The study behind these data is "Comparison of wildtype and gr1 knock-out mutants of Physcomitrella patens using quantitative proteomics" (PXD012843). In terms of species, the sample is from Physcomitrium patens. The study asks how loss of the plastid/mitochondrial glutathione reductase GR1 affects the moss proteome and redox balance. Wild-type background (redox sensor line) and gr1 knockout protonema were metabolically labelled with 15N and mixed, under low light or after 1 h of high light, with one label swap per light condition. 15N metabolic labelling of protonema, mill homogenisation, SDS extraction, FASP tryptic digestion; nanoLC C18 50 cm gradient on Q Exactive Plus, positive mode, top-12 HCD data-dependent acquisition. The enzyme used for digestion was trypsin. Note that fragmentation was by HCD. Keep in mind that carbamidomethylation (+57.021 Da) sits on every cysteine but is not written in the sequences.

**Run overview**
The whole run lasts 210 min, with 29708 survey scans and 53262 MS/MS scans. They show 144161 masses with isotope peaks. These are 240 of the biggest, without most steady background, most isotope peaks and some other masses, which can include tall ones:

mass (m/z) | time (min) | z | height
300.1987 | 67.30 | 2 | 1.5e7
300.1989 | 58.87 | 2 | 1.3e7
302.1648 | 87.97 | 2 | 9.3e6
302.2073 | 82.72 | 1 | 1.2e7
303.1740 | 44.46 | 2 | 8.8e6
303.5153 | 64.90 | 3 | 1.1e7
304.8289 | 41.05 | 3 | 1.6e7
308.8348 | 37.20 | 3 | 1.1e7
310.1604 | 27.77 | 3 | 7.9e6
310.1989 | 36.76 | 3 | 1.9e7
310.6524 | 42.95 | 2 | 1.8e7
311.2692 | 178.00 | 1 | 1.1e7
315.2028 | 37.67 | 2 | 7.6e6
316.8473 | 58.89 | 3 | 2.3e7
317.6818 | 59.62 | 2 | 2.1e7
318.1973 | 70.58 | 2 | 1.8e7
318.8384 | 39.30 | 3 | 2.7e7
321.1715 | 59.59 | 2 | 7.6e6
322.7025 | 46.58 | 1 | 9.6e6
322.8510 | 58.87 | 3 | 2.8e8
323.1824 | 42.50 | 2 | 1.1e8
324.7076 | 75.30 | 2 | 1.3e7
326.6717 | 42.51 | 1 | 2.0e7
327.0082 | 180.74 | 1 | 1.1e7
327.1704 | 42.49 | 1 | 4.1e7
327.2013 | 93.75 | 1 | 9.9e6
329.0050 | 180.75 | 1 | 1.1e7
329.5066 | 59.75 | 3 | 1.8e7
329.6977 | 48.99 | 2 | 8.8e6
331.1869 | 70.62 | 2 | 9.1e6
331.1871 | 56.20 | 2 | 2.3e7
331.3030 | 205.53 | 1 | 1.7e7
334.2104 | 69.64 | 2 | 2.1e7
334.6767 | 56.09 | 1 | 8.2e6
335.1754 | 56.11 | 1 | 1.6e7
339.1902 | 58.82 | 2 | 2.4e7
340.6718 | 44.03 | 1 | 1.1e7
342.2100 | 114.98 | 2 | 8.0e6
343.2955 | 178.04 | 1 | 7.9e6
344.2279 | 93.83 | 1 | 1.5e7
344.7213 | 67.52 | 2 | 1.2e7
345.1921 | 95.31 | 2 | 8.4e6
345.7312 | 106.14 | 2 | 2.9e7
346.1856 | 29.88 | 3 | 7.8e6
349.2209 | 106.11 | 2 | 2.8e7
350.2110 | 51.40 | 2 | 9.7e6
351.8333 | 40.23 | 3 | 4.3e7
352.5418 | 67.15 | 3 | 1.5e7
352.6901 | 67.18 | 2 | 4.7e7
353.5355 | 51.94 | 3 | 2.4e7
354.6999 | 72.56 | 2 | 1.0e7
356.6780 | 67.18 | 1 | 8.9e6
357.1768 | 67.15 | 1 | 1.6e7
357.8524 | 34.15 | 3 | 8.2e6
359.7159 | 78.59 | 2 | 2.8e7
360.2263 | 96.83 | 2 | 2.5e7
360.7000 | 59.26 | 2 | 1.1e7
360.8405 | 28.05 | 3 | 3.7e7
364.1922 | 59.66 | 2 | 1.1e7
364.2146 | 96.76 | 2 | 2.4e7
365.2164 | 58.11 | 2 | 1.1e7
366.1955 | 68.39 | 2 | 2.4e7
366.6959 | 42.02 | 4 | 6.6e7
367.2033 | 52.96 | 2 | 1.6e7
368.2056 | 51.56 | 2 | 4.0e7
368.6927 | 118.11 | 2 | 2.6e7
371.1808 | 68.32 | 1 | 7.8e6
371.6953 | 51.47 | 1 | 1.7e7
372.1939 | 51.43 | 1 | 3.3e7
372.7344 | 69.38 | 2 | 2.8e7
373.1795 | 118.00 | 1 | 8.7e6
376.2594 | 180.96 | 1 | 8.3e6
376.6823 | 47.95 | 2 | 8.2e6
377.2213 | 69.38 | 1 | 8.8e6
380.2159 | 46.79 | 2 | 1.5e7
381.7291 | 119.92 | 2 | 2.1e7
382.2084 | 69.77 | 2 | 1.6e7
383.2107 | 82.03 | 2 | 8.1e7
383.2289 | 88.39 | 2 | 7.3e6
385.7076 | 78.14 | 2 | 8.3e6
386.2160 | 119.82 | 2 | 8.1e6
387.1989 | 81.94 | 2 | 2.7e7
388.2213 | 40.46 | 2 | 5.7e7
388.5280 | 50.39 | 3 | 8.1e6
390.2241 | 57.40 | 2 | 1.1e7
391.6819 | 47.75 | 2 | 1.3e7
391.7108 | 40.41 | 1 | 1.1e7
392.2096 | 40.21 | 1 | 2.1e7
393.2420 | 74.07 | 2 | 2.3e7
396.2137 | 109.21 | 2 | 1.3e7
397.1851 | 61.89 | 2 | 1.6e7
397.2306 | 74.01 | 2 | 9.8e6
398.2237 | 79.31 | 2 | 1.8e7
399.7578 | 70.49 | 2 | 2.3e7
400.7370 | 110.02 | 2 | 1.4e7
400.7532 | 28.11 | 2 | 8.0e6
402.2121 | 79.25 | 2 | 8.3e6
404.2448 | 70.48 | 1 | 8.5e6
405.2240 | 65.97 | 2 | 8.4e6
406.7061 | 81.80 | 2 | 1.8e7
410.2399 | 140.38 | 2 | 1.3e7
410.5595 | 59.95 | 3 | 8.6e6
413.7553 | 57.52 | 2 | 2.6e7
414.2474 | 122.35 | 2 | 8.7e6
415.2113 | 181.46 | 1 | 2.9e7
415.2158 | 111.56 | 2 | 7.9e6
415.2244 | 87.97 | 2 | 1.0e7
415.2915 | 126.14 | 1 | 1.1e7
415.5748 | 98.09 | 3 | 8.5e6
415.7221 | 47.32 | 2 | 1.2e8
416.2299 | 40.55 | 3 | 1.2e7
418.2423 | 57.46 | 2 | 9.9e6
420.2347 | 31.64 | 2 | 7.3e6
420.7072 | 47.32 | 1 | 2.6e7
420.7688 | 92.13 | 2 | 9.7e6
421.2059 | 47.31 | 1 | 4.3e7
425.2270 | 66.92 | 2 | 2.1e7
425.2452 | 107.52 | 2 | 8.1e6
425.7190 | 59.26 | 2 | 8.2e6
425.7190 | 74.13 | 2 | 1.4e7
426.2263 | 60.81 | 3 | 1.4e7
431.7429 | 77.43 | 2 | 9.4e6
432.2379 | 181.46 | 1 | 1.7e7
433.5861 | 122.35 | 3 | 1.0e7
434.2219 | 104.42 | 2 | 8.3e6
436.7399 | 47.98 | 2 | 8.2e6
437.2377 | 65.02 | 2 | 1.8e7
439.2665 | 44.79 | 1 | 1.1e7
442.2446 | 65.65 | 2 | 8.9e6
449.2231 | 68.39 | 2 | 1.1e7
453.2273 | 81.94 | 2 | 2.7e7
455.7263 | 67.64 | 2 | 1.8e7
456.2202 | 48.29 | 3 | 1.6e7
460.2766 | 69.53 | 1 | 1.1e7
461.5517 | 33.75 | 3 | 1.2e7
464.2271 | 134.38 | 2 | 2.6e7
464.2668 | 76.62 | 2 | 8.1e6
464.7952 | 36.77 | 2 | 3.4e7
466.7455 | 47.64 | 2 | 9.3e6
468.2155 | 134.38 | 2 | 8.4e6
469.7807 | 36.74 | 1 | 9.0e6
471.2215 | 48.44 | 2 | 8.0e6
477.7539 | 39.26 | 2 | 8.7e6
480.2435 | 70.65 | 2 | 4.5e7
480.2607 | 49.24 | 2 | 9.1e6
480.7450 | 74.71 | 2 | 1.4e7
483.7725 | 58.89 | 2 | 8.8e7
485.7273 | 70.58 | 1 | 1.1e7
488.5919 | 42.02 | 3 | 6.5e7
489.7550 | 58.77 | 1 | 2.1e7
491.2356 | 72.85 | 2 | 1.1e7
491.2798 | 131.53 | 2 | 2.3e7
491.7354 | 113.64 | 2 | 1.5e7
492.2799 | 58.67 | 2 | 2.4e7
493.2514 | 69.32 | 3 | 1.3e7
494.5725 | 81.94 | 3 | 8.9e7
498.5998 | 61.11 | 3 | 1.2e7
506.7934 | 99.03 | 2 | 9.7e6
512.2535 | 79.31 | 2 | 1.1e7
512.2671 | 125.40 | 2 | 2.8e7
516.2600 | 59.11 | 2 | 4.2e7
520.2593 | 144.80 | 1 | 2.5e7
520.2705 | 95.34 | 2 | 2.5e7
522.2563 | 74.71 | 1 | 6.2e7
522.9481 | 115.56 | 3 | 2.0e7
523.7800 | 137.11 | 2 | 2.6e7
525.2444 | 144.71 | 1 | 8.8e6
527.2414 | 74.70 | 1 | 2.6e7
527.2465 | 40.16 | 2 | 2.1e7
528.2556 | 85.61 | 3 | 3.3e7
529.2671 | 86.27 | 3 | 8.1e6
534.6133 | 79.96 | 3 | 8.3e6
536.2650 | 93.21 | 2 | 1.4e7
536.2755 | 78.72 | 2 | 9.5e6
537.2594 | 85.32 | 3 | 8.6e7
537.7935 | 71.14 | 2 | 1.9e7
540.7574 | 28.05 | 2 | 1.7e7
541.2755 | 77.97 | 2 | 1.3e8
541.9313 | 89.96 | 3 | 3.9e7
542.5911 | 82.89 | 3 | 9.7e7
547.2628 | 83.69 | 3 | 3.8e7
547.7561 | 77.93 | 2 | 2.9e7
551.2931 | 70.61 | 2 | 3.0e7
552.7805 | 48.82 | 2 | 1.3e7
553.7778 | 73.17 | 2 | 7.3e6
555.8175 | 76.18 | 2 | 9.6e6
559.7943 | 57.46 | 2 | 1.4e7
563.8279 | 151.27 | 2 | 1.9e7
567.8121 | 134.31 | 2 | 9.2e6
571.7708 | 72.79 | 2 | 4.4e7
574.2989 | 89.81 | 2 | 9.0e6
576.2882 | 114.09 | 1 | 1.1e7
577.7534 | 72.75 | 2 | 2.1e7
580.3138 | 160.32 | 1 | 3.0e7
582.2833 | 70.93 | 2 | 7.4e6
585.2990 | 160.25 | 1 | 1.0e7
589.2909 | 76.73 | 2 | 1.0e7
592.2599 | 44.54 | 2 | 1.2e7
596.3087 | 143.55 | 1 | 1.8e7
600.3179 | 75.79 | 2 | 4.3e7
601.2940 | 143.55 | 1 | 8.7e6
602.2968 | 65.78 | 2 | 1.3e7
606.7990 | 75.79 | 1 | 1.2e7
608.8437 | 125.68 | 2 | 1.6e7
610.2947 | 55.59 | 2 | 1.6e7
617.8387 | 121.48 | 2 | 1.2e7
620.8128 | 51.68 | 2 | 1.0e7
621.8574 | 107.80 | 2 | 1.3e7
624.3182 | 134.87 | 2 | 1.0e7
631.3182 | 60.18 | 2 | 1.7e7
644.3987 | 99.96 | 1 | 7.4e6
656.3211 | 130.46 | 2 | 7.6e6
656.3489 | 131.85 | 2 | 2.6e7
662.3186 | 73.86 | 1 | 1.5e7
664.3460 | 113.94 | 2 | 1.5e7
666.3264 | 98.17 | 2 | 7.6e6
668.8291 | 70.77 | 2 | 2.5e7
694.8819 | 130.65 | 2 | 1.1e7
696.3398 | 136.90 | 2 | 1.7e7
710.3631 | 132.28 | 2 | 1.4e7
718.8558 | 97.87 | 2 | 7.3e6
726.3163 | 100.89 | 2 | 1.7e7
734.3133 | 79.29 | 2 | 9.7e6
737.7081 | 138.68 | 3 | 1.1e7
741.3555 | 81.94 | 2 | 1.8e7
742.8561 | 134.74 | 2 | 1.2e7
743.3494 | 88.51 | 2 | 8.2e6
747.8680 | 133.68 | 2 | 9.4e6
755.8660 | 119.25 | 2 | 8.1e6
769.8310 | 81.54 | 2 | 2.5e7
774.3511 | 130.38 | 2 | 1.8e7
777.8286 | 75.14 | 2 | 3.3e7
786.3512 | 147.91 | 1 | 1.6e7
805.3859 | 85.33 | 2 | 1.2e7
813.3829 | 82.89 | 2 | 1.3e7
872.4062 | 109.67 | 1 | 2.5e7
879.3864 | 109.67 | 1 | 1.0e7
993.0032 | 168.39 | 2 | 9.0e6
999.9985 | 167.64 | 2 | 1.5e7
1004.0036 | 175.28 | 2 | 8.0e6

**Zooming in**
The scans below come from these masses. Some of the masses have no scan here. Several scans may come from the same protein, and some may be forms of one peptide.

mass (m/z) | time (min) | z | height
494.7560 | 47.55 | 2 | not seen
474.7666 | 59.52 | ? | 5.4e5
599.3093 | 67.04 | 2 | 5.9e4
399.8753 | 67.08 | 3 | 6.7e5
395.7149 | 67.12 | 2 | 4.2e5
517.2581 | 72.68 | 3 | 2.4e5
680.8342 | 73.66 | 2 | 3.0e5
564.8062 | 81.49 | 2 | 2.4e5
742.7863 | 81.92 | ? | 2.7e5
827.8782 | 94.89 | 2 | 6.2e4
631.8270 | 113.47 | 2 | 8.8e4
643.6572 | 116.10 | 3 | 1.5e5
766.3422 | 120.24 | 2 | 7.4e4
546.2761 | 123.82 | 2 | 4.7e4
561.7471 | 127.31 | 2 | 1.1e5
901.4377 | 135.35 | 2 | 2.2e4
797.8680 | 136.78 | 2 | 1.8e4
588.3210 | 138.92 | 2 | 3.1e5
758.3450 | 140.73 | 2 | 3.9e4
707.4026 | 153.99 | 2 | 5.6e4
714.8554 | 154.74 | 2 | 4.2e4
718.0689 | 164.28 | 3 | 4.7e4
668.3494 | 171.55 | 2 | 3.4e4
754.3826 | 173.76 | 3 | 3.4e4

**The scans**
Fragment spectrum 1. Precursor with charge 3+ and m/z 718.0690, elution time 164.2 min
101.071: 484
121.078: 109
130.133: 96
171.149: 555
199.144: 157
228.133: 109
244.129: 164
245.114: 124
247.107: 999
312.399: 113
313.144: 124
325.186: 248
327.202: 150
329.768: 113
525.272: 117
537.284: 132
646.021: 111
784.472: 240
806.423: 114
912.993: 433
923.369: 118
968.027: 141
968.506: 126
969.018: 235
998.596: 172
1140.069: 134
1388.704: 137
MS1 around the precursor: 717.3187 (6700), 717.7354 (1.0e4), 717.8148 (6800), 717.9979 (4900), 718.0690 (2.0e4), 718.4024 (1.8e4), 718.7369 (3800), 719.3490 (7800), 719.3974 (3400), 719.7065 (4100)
Assignment: VVQPVQLEMETLGDIVRPK picked at isotope +1
Confidence: 60%
Next best: none found
From: Ubiquinol oxidase (LOC112278476, A0A2K1IAY0), if the peptide is right
Marked peaks:
101.071 immonium Q
171.149 a2
199.144 b2
325.186 int(VQP)
327.202 b3
784.472 y7
806.423 y14-NH3^2+
912.993 y16^2+
968.027 y17-H2O^2+
968.506 y17-NH3^2+
998.596 y9

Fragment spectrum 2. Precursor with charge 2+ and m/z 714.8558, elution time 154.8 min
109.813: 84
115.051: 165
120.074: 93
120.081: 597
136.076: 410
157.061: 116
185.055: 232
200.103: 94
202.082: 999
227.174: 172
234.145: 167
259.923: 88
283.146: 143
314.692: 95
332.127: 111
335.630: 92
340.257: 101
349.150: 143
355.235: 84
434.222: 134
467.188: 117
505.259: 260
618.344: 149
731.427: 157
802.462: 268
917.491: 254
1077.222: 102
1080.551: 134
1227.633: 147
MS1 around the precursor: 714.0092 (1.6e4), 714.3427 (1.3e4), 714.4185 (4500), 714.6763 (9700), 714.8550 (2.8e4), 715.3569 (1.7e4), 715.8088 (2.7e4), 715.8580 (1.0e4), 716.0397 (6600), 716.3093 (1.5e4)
Assignment: SNFYDALLAAESK
Confidence: 99%
Next best: none found
From: Ribonuclease (LOC112289602, A9TJW2)
Marked peaks:
120.081 immonium F
136.076 immonium Y
185.055 b2-NH3
202.082 b2
227.174 int(LL)
234.145 y2
332.127 b3-NH3
349.150 b3
434.222 y4
505.259 y5
618.344 y6
731.427 y7
802.462 y8
917.491 y9
1080.551 y10
1227.633 y11

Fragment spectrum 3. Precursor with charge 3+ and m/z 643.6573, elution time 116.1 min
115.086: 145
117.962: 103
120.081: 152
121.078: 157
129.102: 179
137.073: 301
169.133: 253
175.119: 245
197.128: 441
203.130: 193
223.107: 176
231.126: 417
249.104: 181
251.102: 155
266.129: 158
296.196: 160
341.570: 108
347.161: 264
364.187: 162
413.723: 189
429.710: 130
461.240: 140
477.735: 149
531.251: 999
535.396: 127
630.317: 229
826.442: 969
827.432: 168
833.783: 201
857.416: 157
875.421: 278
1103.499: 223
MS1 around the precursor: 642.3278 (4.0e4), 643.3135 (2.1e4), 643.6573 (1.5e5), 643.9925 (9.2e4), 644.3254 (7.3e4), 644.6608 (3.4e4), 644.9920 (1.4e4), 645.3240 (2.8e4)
Assignment: KFGATDGPTPMPVVPGSDR
Confidence: 90%
Next best: none found
From: Ribonuclease (LOC112289602, A9TJW2)
Marked peaks:
120.081 immonium F
169.133 int(PV-CO)
175.119 y1
197.128 int(PV)
266.129 y5^2+
296.196 int(PVV)
413.723 y8^2+
477.735 b10-H2O^2+
531.251 y5
630.317 y6
826.442 y8
857.416 b9-H2O
875.421 b9

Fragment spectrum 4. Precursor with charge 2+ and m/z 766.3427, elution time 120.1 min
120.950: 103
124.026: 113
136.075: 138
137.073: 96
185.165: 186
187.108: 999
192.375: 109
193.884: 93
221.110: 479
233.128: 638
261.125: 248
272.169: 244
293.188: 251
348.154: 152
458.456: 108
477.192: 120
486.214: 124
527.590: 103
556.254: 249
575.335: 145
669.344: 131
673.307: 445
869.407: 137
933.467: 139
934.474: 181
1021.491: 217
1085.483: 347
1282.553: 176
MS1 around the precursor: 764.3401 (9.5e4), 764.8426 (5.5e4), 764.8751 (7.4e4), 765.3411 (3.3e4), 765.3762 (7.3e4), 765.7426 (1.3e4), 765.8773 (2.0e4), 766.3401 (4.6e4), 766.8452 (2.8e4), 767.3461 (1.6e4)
Assignment: GEPYSEEAISFM(ox)R
Confidence: 90%
Next best: none found
From: Ribonuclease (LOC112289602, A9TJW2)
Marked peaks:
136.075 immonium Y
348.154 int(PYS)
556.254 y4
669.344 y5
673.307 y11^2+
869.407 y7
1021.491 y9-CH4SO
1085.483 y9

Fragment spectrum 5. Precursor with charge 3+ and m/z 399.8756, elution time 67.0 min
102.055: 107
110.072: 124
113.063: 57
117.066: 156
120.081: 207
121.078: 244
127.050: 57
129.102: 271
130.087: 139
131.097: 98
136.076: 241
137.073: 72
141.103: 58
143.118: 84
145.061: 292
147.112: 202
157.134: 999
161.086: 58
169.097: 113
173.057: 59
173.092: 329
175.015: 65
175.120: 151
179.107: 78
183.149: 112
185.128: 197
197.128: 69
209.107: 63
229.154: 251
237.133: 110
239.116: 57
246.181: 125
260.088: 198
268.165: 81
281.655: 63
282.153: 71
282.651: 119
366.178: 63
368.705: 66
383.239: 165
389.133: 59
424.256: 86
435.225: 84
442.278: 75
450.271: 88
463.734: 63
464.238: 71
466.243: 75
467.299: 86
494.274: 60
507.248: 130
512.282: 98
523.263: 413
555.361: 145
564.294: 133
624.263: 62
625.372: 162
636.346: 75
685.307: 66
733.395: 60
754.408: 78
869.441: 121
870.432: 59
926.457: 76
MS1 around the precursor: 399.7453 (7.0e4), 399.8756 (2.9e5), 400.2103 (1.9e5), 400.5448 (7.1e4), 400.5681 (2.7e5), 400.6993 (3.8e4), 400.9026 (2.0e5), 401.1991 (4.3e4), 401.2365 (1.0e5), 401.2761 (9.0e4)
Assignment: AISGDELEHVK
Confidence: 99%
Next best: none found
From: Ubiquinol oxidase (LOC112278476, A0A2K1IAY0)
Marked peaks:
102.055 immonium E
110.072 immonium H
129.102 y1-H2O
130.087 y1-NH3
147.112 y1
157.134 a2
185.128 b2
229.154 y2-NH3
246.181 y2
260.088 int(SGD)
366.178 int(EHV)
368.705 y6-H2O^2+
383.239 y3
435.225 y7^2+
463.734 y8^2+
464.238 y8^2+ M+1
494.274 y4-H2O
507.248 y9^2+
512.282 y4
625.372 y5
754.408 y6
869.441 y7
926.457 y8
Probably co-isolated: AKPAVPLGGAYR, 3+, precursor 400.57. Ions: y1 175.120, y4 466.243, b5 467.299, y5 523.263, y6 636.346, y7 733.395

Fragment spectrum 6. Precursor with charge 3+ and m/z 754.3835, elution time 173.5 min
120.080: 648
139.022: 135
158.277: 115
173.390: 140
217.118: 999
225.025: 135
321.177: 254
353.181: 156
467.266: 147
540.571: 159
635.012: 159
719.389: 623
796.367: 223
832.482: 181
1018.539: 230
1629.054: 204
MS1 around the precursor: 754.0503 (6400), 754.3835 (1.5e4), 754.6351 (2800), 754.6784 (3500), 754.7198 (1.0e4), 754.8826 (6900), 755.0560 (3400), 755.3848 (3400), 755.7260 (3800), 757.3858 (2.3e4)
Assignment: ELPPSAIGDSAGFDALGLVESSK picked at isotope +1
Confidence: 60%
Next best: none found
From: Ribonuclease (LOC112289602, A9TJW2), if the peptide is right
Marked peaks:
120.080 immonium F
217.118 y2-NH3
321.177 y3
353.181 int(PPSA)
719.389 y7
832.482 y8
1018.539 y10

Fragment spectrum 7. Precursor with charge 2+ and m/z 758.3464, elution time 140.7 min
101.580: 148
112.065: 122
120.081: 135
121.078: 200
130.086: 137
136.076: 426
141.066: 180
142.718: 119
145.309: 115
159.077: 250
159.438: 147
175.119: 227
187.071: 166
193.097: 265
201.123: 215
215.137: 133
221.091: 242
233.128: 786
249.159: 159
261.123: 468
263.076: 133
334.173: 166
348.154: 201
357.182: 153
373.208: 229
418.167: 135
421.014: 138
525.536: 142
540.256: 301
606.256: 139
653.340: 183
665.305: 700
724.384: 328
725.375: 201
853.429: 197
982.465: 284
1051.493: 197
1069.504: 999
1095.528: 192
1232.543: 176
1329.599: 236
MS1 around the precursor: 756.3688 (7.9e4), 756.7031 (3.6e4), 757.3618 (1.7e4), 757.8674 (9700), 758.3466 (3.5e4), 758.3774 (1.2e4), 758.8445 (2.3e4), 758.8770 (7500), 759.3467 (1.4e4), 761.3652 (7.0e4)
Relative to scan 4, the neutral mass is about 15.99 Da lighter. Moved by the same mass, divided by the ion's charge: that scan's y4 to 540.256, y5 to 653.340, y7 to 853.429, y9 to 1069.504, y11^2+ to 665.305.
Assignment: GEPYSEEAISFMR
Confidence: 99%
Next best: none found
From: Ribonuclease (LOC112289602, A9TJW2)
Marked peaks:
120.081 immonium F
136.076 immonium Y
159.077 a2
175.119 y1
187.071 b2
201.123 int(IS)
233.128 int(PY-CO)
261.123 int(PY)
348.154 int(PYS)
540.256 y4
653.340 y5
665.305 y11^2+
724.384 y6
853.429 y7
982.465 y8
1051.493 y9-H2O
1069.504 y9
1232.543 y10
1329.599 y11

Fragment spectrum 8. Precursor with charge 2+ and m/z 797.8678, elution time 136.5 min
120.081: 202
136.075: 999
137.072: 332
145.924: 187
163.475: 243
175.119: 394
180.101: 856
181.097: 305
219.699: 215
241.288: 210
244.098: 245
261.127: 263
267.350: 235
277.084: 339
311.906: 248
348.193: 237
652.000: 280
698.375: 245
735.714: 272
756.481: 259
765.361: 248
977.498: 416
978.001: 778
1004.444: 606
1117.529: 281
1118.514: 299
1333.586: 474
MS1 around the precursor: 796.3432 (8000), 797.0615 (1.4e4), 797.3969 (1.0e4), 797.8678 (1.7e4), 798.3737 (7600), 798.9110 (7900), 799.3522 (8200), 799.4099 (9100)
Assignment: IM(ox)ESLGGDLEWGDR picked at isotope +1
Confidence: 90%
Next best: none found
From: Ubiquinol oxidase (LOC112278476, A0A2K1IAY0)
Marked peaks:
175.119 y1
261.127 b2
765.361 prec-CH4SO^2+
1004.444 y9
1117.529 y10

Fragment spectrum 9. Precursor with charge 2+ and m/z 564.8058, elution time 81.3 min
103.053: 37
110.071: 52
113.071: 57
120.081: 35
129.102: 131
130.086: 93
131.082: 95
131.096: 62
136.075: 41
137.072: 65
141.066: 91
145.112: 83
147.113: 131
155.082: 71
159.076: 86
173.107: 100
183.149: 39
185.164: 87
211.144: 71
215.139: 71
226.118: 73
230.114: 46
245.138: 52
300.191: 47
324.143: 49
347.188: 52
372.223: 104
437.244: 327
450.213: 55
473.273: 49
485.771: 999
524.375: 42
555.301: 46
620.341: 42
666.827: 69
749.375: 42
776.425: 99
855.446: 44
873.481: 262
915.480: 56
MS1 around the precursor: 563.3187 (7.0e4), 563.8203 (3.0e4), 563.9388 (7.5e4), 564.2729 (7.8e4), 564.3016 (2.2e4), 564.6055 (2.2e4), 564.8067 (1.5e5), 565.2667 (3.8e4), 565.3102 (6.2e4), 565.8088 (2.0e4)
Assignment: ASPPGVFTPQK
Confidence: 99%
Next best: none found
From: Ribonuclease (LOC112289602, A9TJW2)
Marked peaks:
120.081 immonium F
129.102 y1-H2O
130.086 y1-NH3
131.082 a2
141.066 b2-H2O
147.113 y1
155.082 int(PG)
159.076 b2
226.118 int(PQ)
372.223 y3
437.244 y8^2+
473.273 y4
485.771 y9^2+
620.341 y5
776.425 y7
873.481 y8

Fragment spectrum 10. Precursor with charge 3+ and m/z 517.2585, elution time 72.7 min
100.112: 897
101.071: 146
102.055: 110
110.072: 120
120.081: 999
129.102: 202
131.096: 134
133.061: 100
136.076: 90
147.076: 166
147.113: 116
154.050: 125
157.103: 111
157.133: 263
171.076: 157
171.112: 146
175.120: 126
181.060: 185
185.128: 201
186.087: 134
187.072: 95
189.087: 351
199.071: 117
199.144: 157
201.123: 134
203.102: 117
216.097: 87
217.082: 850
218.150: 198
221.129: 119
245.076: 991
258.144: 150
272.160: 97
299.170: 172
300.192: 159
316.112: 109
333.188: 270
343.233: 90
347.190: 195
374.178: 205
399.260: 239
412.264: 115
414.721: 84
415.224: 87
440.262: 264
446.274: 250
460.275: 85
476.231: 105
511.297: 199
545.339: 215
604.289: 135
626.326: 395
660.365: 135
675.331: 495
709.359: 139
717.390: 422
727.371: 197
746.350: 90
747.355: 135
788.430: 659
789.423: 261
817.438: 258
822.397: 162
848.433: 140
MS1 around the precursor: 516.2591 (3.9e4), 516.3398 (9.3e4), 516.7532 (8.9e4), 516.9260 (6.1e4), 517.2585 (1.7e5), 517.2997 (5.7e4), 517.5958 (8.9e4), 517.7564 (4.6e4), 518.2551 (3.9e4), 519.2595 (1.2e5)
Assignment: RSPVADTFAQEEAK picked at isotope +1
Confidence: 99%
Next best: none found
From: Ribonuclease (LOC112289602, A9TJW2)
Marked peaks:
101.071 immonium Q
102.055 immonium E
120.081 immonium F
129.102 y1-H2O
147.113 y1
201.123 y2-NH3
218.150 y2
347.190 y3
412.264 a4
440.262 b4
476.231 y4
511.297 b5
604.289 y5
626.326 b6
675.331 y6
709.359 b7-H2O
727.371 b7
822.397 y7

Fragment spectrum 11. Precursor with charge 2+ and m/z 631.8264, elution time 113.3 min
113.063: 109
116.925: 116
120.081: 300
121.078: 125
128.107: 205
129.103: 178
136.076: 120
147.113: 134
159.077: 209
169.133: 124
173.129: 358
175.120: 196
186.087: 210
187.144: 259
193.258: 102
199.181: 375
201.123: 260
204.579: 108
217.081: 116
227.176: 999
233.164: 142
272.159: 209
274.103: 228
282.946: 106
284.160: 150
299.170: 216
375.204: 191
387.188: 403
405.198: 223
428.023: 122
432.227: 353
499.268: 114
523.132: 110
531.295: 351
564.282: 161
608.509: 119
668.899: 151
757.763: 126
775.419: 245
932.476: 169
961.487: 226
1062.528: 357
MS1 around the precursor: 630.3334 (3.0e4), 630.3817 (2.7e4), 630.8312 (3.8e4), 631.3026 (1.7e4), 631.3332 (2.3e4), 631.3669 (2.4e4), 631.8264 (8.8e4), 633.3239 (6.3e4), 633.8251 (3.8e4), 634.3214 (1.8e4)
Assignment: VTTGEMIVGPMK
Confidence: 99%
Next best: none found
From: ABC transporter domain-containing protein (LOC112293872, A0A2K1J8K2)
Marked peaks:
129.103 y1-H2O
147.113 y1
173.129 a2
201.123 b2
284.160 b3-H2O
375.204 y3
432.227 y4
531.295 y5
775.419 y7
961.487 y9
1062.528 y10

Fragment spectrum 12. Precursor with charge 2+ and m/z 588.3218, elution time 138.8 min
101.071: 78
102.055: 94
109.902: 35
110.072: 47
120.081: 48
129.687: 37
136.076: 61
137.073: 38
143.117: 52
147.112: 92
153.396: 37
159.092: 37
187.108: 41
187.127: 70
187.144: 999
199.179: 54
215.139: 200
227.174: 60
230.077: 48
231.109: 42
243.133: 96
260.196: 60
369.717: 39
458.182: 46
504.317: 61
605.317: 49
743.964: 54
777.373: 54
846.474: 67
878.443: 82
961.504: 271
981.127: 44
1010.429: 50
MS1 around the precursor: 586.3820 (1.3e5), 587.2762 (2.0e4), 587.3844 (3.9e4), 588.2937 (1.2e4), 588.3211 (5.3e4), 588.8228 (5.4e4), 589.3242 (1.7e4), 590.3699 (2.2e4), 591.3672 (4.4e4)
Assignment: TIDSATMPVIK
Confidence: 90%
Next best: none found
From: DCD domain-containing protein (LOC112277319, A0A7I4FHZ2)
Marked peaks:
147.112 y1
187.144 a2
215.139 b2
260.196 y2
846.474 y8
961.504 y9

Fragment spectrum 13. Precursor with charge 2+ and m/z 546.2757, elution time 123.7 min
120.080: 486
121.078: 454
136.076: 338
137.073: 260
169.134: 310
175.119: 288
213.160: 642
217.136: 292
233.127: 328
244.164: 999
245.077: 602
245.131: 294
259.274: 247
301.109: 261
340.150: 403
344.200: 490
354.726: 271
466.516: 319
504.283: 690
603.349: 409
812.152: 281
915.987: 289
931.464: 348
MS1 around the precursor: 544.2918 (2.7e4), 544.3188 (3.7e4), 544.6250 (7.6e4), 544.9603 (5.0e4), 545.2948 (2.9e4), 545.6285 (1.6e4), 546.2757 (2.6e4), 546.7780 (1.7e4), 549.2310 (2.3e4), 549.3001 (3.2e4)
Assignment: EDLMVPYPK
Confidence: 99%
Next best: none found
From: ABC transporter domain-containing protein (LOC112293872, A0A2K1J8K2)
Marked peaks:
136.076 immonium Y
244.164 y2
245.077 b2
340.150 b3-H2O
344.200 int(LMV)
504.283 y4
603.349 y5

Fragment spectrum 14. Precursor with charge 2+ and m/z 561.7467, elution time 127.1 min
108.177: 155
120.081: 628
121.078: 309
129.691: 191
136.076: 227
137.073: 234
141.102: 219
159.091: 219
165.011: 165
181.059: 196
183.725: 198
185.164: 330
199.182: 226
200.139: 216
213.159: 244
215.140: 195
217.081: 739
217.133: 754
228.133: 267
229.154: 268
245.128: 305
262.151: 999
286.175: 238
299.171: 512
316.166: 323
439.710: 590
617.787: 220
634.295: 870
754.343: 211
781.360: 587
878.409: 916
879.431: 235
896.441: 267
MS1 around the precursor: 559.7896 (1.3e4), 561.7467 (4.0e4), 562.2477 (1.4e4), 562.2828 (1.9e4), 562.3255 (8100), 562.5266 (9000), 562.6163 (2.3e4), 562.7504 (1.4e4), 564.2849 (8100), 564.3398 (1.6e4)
Assignment: DEPFAWDSR
Confidence: 99%
Next best: none found
From: Ribonuclease (LOC112289602, A9TJW2)
Marked peaks:
120.081 immonium F
159.091 immonium W
217.081 a2
245.128 y2-NH3
262.151 y2
316.166 int(PFA)
439.710 y7^2+
634.295 y5
781.360 y6
878.409 y7

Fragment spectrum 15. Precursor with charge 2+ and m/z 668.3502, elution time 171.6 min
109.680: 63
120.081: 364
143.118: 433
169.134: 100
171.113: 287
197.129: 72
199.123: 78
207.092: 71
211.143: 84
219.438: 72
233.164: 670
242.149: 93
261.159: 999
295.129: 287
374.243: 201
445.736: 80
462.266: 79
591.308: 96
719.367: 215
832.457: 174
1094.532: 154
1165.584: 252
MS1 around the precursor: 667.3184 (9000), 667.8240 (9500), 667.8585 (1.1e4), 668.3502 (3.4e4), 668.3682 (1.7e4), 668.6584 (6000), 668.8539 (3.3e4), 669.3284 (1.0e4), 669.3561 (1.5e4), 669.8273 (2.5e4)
Assignment: GIADFLQEVTSR
Confidence: 99%
Next best: none found
From: ABC transporter domain-containing protein (LOC112293872, A0A2K1J8K2)
Marked peaks:
120.081 immonium F
143.118 a2
171.113 b2
233.164 int(FL-CO)
242.149 b3
261.159 int(FL)
462.266 y4
591.308 y5
719.367 y6
832.457 y7
1165.584 y10

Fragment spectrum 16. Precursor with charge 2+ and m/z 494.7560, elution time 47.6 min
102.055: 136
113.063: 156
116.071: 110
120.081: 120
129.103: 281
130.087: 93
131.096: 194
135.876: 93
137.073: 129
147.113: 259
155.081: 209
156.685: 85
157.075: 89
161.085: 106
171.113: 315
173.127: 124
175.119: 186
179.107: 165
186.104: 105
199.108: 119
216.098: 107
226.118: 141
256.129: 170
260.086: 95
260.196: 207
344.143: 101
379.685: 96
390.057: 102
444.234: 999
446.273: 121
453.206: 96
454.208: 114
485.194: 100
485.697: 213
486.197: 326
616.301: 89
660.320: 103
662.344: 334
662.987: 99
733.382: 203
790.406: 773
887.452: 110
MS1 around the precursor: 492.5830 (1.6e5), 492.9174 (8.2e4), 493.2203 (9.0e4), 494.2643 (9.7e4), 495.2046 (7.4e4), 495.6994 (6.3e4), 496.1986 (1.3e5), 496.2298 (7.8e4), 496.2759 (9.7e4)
Assignment: TPGASEASIR
Confidence: 99%
Next best: none found
From: Ribonuclease (LOC112289602, A9TJW2)
Marked peaks:
102.055 immonium E
155.081 int(PG)
171.113 a2
175.119 y1
199.108 b2
216.098 int(GAS)
226.118 int(PGA)
256.129 b3
444.234 y9^2+
446.273 y4
662.344 y6
733.382 y7
790.406 y8
887.452 y9

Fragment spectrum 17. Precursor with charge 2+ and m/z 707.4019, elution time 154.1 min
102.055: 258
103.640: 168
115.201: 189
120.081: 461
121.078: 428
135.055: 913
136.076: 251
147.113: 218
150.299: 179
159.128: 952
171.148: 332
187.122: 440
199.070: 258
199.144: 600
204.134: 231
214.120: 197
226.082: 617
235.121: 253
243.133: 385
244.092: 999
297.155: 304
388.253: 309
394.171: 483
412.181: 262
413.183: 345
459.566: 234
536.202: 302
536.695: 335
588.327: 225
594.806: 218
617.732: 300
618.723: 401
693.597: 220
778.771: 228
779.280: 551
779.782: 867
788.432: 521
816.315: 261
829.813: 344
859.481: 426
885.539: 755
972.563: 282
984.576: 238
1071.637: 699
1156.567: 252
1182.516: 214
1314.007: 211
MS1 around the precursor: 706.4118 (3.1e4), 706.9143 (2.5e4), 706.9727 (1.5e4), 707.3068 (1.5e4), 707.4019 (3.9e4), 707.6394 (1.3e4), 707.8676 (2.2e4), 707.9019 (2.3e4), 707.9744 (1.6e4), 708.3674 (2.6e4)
Assignment: ENVSVALLEAGLAK
Confidence: 90%
Next best: none found
From: Ribonuclease (LOC112289602, A9TJW2)
Marked peaks:
102.055 a1
147.113 y1
226.082 b2-H2O
244.092 b2
388.253 y4
412.181 b4-H2O
885.539 y9
1071.637 y11

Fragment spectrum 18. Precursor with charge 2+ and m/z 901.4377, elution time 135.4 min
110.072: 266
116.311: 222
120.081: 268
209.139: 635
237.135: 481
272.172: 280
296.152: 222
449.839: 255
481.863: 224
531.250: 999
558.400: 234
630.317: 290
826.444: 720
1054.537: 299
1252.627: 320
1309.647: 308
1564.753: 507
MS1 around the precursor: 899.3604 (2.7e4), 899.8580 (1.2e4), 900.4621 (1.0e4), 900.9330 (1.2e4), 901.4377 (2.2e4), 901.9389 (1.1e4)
Assignment: FGATDGPTPMPVVPGSDR picked at isotope +1
Confidence: 90%
Next best: none found
From: Ribonuclease (LOC112289602, A9TJW2)
Marked peaks:
120.081 immonium F
531.250 y5
630.317 y6
826.444 y8
1054.537 y10
1252.627 y12
1309.647 y13

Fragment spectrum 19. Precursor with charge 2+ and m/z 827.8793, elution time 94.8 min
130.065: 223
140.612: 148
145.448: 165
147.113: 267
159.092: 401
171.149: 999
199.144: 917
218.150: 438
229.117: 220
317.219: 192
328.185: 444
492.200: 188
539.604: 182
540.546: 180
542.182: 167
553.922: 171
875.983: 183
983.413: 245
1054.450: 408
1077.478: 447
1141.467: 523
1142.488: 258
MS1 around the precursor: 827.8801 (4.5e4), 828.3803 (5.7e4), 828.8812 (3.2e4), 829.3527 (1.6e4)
Assignment: VVEWSANM(ox)M(ox)EEVAK
Confidence: 99%
Next best: none found
From: Ribonuclease (LOC112289602, A9TJW2)
Marked peaks:
147.113 y1
159.092 immonium W
171.149 a2
199.144 b2
218.150 y2
229.117 int(VE)
317.219 y3
328.185 b3
983.413 y8
1054.450 y9
1077.478 y10-CH4SO
1141.467 y10

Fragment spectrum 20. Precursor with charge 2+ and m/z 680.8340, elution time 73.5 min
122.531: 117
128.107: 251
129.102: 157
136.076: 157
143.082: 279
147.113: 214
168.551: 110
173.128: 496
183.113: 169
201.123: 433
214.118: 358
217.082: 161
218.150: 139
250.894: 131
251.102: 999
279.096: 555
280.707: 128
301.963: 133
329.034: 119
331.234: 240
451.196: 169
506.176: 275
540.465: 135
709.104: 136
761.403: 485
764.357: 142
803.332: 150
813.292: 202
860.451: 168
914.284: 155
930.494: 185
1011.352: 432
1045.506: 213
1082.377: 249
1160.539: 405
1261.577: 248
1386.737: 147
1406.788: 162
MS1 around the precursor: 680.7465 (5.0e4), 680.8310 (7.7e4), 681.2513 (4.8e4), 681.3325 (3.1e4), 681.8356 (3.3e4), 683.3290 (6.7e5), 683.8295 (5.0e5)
Assignment: VTDDDNEQILAK
Confidence: 99%
Next best: none found
From: ABC transporter domain-containing protein (LOC112293872, A0A2K1J8K2)
Marked peaks:
129.102 y1-H2O
147.113 y1
173.128 a2
183.113 b2-H2O
201.123 b2
218.150 y2
331.234 y3
930.494 y8
1045.506 y9
1160.539 y10
1261.577 y11

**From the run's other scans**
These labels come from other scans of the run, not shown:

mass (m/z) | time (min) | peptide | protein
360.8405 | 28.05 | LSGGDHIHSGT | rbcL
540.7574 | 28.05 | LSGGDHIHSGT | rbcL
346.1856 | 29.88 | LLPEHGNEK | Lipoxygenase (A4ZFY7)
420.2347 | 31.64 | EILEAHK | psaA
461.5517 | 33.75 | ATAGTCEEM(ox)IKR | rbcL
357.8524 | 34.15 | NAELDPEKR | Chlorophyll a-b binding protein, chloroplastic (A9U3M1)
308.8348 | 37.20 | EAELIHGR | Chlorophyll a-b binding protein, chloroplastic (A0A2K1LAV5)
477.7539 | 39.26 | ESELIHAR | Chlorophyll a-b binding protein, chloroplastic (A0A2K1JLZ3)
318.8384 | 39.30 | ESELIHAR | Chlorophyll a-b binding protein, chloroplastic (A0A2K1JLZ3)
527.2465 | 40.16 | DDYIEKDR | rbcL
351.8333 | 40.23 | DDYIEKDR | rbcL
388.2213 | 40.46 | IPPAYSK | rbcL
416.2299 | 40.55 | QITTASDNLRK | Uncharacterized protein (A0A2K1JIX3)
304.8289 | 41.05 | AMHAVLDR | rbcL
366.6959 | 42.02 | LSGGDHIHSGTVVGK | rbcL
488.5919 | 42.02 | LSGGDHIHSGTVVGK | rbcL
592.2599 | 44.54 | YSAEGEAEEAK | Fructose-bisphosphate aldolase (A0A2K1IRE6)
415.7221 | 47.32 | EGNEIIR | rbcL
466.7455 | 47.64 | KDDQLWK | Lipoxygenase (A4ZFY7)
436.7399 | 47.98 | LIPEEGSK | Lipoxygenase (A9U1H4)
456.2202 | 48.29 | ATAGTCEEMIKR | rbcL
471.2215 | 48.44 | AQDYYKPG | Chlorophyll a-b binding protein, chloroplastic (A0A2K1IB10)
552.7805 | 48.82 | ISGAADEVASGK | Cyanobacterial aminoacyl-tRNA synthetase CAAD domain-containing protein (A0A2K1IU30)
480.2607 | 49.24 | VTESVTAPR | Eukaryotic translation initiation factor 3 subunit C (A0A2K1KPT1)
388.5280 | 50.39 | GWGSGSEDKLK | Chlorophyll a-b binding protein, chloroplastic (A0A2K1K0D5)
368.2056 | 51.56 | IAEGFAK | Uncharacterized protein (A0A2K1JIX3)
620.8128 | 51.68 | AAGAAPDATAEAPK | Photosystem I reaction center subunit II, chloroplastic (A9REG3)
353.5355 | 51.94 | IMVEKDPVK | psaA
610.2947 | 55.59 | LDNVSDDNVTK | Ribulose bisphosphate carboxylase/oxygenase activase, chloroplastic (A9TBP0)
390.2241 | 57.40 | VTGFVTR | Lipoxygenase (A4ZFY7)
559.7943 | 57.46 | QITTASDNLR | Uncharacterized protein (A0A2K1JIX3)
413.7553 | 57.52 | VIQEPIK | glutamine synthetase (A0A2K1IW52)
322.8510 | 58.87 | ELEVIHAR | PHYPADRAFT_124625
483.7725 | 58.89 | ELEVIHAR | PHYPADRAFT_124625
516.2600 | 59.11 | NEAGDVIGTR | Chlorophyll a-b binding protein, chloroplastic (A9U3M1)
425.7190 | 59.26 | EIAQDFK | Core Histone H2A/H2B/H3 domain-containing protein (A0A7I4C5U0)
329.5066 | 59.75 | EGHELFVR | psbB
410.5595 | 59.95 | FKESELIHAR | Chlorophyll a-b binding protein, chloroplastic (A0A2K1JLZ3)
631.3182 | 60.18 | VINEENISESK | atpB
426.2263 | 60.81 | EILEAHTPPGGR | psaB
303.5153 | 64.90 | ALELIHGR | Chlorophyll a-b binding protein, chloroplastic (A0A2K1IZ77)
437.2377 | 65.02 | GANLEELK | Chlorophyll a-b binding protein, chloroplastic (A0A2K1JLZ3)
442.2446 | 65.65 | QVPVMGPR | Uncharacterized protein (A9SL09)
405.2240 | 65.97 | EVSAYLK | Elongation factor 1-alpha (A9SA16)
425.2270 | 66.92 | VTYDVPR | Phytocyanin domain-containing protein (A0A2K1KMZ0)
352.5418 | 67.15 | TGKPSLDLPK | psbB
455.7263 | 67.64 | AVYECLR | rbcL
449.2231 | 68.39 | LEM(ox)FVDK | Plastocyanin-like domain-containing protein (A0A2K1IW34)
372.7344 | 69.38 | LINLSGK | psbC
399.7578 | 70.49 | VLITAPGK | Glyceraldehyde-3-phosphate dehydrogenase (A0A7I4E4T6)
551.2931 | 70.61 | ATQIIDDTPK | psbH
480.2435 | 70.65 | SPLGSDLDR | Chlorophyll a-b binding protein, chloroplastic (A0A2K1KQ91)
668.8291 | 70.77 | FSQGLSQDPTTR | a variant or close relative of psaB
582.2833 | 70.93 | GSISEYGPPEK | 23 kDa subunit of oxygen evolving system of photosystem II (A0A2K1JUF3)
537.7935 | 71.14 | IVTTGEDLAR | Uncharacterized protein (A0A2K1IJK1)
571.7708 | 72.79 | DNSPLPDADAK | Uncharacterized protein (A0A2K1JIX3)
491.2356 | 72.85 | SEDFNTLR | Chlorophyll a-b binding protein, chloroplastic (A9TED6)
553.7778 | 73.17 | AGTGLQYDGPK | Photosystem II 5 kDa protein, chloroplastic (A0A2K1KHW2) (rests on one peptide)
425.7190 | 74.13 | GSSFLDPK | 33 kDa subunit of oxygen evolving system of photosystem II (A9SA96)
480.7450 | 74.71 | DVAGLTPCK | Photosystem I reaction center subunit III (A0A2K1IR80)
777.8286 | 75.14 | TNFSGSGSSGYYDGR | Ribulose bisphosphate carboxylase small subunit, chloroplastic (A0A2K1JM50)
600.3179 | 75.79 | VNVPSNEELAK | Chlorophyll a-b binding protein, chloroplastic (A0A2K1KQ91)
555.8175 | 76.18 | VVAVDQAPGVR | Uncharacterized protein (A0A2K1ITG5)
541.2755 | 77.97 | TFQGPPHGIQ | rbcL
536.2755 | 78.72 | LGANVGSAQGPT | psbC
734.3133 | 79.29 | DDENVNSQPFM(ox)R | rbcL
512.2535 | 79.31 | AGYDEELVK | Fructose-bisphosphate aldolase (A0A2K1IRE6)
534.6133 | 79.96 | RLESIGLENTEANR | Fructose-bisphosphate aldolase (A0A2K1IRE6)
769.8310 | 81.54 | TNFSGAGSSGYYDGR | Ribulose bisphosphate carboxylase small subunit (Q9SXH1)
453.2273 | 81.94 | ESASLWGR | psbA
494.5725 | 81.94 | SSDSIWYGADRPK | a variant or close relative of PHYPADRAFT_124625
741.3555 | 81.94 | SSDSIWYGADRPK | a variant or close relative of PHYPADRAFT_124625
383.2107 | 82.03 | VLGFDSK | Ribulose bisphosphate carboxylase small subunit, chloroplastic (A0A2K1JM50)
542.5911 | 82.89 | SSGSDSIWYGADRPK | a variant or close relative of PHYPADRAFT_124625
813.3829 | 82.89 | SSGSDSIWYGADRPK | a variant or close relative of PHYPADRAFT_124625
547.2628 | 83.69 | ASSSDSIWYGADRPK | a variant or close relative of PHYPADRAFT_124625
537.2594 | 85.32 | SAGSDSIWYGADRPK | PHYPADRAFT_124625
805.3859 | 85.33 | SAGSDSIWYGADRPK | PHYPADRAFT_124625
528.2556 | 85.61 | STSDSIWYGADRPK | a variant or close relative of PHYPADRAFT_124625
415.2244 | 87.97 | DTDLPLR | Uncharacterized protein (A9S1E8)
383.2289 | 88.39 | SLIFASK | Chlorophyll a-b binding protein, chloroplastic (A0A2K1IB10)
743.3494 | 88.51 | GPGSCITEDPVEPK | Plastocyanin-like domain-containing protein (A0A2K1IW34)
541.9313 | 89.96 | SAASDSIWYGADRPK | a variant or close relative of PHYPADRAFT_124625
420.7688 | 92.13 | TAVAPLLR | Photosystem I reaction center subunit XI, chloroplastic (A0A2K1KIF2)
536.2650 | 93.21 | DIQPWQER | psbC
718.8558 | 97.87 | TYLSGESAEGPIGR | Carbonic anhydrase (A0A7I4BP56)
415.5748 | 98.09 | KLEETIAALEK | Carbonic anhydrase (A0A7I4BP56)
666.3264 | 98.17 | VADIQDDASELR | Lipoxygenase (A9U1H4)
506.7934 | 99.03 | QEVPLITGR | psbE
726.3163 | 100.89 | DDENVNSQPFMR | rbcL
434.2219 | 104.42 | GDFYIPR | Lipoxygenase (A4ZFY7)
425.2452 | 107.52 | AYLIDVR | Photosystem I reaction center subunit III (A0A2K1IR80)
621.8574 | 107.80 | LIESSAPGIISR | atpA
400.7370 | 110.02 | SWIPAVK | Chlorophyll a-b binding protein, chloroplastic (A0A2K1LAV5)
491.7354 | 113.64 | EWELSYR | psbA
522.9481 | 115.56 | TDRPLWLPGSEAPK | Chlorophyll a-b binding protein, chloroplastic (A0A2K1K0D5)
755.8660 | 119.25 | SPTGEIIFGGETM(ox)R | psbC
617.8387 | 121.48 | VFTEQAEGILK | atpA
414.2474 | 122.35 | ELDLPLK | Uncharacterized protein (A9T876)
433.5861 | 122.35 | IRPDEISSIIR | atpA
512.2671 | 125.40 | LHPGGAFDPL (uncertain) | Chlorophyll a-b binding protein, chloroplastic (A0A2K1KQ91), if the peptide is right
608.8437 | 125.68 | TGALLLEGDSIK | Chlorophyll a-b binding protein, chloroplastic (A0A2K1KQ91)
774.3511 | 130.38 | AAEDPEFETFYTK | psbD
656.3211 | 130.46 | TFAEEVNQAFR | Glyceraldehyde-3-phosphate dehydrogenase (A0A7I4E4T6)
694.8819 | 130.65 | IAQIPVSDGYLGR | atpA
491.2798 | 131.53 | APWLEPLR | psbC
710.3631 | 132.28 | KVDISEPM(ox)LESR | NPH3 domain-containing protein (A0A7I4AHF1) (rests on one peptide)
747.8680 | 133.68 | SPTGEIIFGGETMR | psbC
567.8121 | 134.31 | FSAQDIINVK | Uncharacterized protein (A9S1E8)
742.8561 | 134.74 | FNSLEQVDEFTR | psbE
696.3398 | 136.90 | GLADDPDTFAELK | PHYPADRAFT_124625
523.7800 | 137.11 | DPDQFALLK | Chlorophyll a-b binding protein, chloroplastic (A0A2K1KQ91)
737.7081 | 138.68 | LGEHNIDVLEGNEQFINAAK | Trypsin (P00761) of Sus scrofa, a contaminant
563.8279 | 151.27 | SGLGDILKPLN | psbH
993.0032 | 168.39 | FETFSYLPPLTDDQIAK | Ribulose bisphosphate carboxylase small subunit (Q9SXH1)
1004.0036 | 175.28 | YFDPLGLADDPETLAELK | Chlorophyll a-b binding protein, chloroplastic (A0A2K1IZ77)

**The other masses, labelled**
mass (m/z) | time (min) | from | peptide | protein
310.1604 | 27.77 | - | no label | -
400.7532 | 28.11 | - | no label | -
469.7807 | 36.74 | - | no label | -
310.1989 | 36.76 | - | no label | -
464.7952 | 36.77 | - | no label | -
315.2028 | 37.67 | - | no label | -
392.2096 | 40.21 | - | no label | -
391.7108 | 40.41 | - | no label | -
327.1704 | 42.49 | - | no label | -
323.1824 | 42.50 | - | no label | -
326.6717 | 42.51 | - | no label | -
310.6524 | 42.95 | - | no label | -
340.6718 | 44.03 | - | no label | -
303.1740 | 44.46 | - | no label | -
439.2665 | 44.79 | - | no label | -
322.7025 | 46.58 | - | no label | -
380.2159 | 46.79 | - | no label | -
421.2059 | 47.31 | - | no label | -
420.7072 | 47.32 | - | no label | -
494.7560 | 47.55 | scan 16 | TPGASEASIR | Ribonuclease (A9TJW2)
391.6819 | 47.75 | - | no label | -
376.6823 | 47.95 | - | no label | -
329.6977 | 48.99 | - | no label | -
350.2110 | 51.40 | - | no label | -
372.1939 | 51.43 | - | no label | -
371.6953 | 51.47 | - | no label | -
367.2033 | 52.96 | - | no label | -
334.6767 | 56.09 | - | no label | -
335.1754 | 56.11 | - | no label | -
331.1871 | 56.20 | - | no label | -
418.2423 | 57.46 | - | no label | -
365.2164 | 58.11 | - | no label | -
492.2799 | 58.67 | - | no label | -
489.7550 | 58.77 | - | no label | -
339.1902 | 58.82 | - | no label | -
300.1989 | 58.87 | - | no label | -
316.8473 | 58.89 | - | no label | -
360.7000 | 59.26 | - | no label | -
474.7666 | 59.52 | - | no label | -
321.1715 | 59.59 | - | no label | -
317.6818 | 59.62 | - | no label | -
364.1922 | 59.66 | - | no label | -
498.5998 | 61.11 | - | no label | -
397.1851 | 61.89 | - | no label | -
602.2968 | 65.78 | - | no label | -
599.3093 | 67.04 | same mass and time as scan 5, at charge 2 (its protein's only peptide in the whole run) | AISGDELEHVK | Ubiquinol oxidase (A0A2K1IAY0) (rests on one peptide)
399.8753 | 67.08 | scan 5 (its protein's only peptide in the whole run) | AISGDELEHVK | Ubiquinol oxidase (A0A2K1IAY0) (rests on one peptide)
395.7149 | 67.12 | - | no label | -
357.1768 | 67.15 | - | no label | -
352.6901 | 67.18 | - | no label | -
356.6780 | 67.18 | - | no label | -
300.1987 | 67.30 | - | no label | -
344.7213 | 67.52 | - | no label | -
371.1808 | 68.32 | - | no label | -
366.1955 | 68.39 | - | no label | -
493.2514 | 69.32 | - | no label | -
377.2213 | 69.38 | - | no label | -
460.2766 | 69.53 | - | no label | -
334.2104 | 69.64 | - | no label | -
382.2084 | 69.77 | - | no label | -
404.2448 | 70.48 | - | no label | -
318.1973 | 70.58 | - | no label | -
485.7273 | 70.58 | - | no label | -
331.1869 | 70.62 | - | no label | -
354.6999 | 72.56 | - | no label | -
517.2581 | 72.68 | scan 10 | RSPVADTFAQEEAK picked at isotope +1 | Ribonuclease (A9TJW2)
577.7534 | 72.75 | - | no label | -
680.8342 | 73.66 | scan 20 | VTDDDNEQILAK | ABC transporter domain-containing protein (A0A2K1J8K2)
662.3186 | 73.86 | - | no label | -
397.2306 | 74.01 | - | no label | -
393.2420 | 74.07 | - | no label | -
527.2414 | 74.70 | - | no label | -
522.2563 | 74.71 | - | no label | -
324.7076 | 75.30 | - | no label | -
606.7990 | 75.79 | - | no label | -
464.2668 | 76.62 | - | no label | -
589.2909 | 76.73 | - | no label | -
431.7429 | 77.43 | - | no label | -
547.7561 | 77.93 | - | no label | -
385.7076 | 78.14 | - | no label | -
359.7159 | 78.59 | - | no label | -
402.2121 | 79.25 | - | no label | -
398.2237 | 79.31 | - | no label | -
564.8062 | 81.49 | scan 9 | ASPPGVFTPQK | Ribonuclease (A9TJW2)
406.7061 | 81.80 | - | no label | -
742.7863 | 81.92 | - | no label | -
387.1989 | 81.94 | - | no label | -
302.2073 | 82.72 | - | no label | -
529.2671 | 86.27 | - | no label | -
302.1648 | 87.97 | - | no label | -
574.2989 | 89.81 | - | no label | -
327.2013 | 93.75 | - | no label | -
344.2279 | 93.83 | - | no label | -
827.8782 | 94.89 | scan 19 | VVEWSANM(ox)M(ox)EEVAK | Ribonuclease (A9TJW2)
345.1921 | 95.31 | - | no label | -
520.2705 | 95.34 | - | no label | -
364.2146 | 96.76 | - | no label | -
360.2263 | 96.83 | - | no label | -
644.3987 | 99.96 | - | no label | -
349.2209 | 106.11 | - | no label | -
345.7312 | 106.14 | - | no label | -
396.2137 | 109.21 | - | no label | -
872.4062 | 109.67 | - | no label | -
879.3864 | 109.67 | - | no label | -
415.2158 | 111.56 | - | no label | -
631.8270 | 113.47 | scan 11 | VTTGEMIVGPMK | ABC transporter domain-containing protein (A0A2K1J8K2)
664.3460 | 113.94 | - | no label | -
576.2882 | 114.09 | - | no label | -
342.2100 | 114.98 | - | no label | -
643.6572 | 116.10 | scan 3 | KFGATDGPTPMPVVPGSDR | Ribonuclease (A9TJW2)
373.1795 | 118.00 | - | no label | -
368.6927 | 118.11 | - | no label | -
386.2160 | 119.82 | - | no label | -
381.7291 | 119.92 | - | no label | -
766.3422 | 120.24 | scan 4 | GEPYSEEAISFM(ox)R | Ribonuclease (A9TJW2)
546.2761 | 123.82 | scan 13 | EDLMVPYPK | ABC transporter domain-containing protein (A0A2K1J8K2)
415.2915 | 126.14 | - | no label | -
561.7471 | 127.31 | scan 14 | DEPFAWDSR | Ribonuclease (A9TJW2)
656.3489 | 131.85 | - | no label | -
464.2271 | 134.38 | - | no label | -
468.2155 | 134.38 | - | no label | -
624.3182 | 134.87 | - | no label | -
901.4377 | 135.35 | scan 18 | FGATDGPTPMPVVPGSDR picked at isotope +1 | Ribonuclease (A9TJW2)
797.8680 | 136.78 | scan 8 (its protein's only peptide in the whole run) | IM(ox)ESLGGDLEWGDR picked at isotope +1 | Ubiquinol oxidase (A0A2K1IAY0) (rests on one peptide)
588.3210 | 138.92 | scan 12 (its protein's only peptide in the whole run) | TIDSATMPVIK | DCD domain-containing protein (A0A7I4FHZ2) (rests on one peptide)
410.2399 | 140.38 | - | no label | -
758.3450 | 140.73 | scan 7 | GEPYSEEAISFMR | Ribonuclease (A9TJW2)
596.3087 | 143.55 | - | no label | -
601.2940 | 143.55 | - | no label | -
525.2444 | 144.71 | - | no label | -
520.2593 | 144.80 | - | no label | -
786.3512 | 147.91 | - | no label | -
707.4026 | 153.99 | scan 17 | ENVSVALLEAGLAK | Ribonuclease (A9TJW2)
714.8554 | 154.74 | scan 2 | SNFYDALLAAESK | Ribonuclease (A9TJW2)
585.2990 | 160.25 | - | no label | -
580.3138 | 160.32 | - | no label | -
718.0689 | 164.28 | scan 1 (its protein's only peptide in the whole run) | VVQPVQLEMETLGDIVRPK picked at isotope +1 (uncertain) | Ubiquinol oxidase (A0A2K1IAY0), if the peptide is right (rests on one peptide)
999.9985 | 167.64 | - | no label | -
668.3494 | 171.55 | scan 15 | GIADFLQEVTSR | ABC transporter domain-containing protein (A0A2K1J8K2)
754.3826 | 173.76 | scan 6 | ELPPSAIGDSAGFDALGLVESSK picked at isotope +1 (uncertain) | Ribonuclease (A9TJW2), if the peptide is right
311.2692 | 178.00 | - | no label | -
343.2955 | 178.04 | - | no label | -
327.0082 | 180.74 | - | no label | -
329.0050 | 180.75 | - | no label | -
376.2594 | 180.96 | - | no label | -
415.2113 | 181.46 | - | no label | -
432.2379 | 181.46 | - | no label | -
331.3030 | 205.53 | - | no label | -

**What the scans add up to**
- Scans 2, 3, 4, 7, 9, 10, 14, 16, 17, 18 and 19: 10 peptides of Ribonuclease (LOC112289602, A9TJW2). These scans cover residues 52-60, 145-154, 220-233, 332-345, 460-478, 534-546, 627-639, 669-682 and 777-787 of its 990 residues. Scan 6 may belong here too.
- Scans 5 and 8: 2 peptides of Ubiquinol oxidase (LOC112278476, A0A2K1IAY0). These scans cover residues 334-347 and 444-454 of its 482 residues. Scan 1 may belong here too.
- Scans 11, 13, 15 and 20: 4 peptides of ABC transporter domain-containing protein (LOC112293872, A0A2K1J8K2). These scans cover residues 130-141, 371-382, 467-478 and 515-523 of its 1515 residues.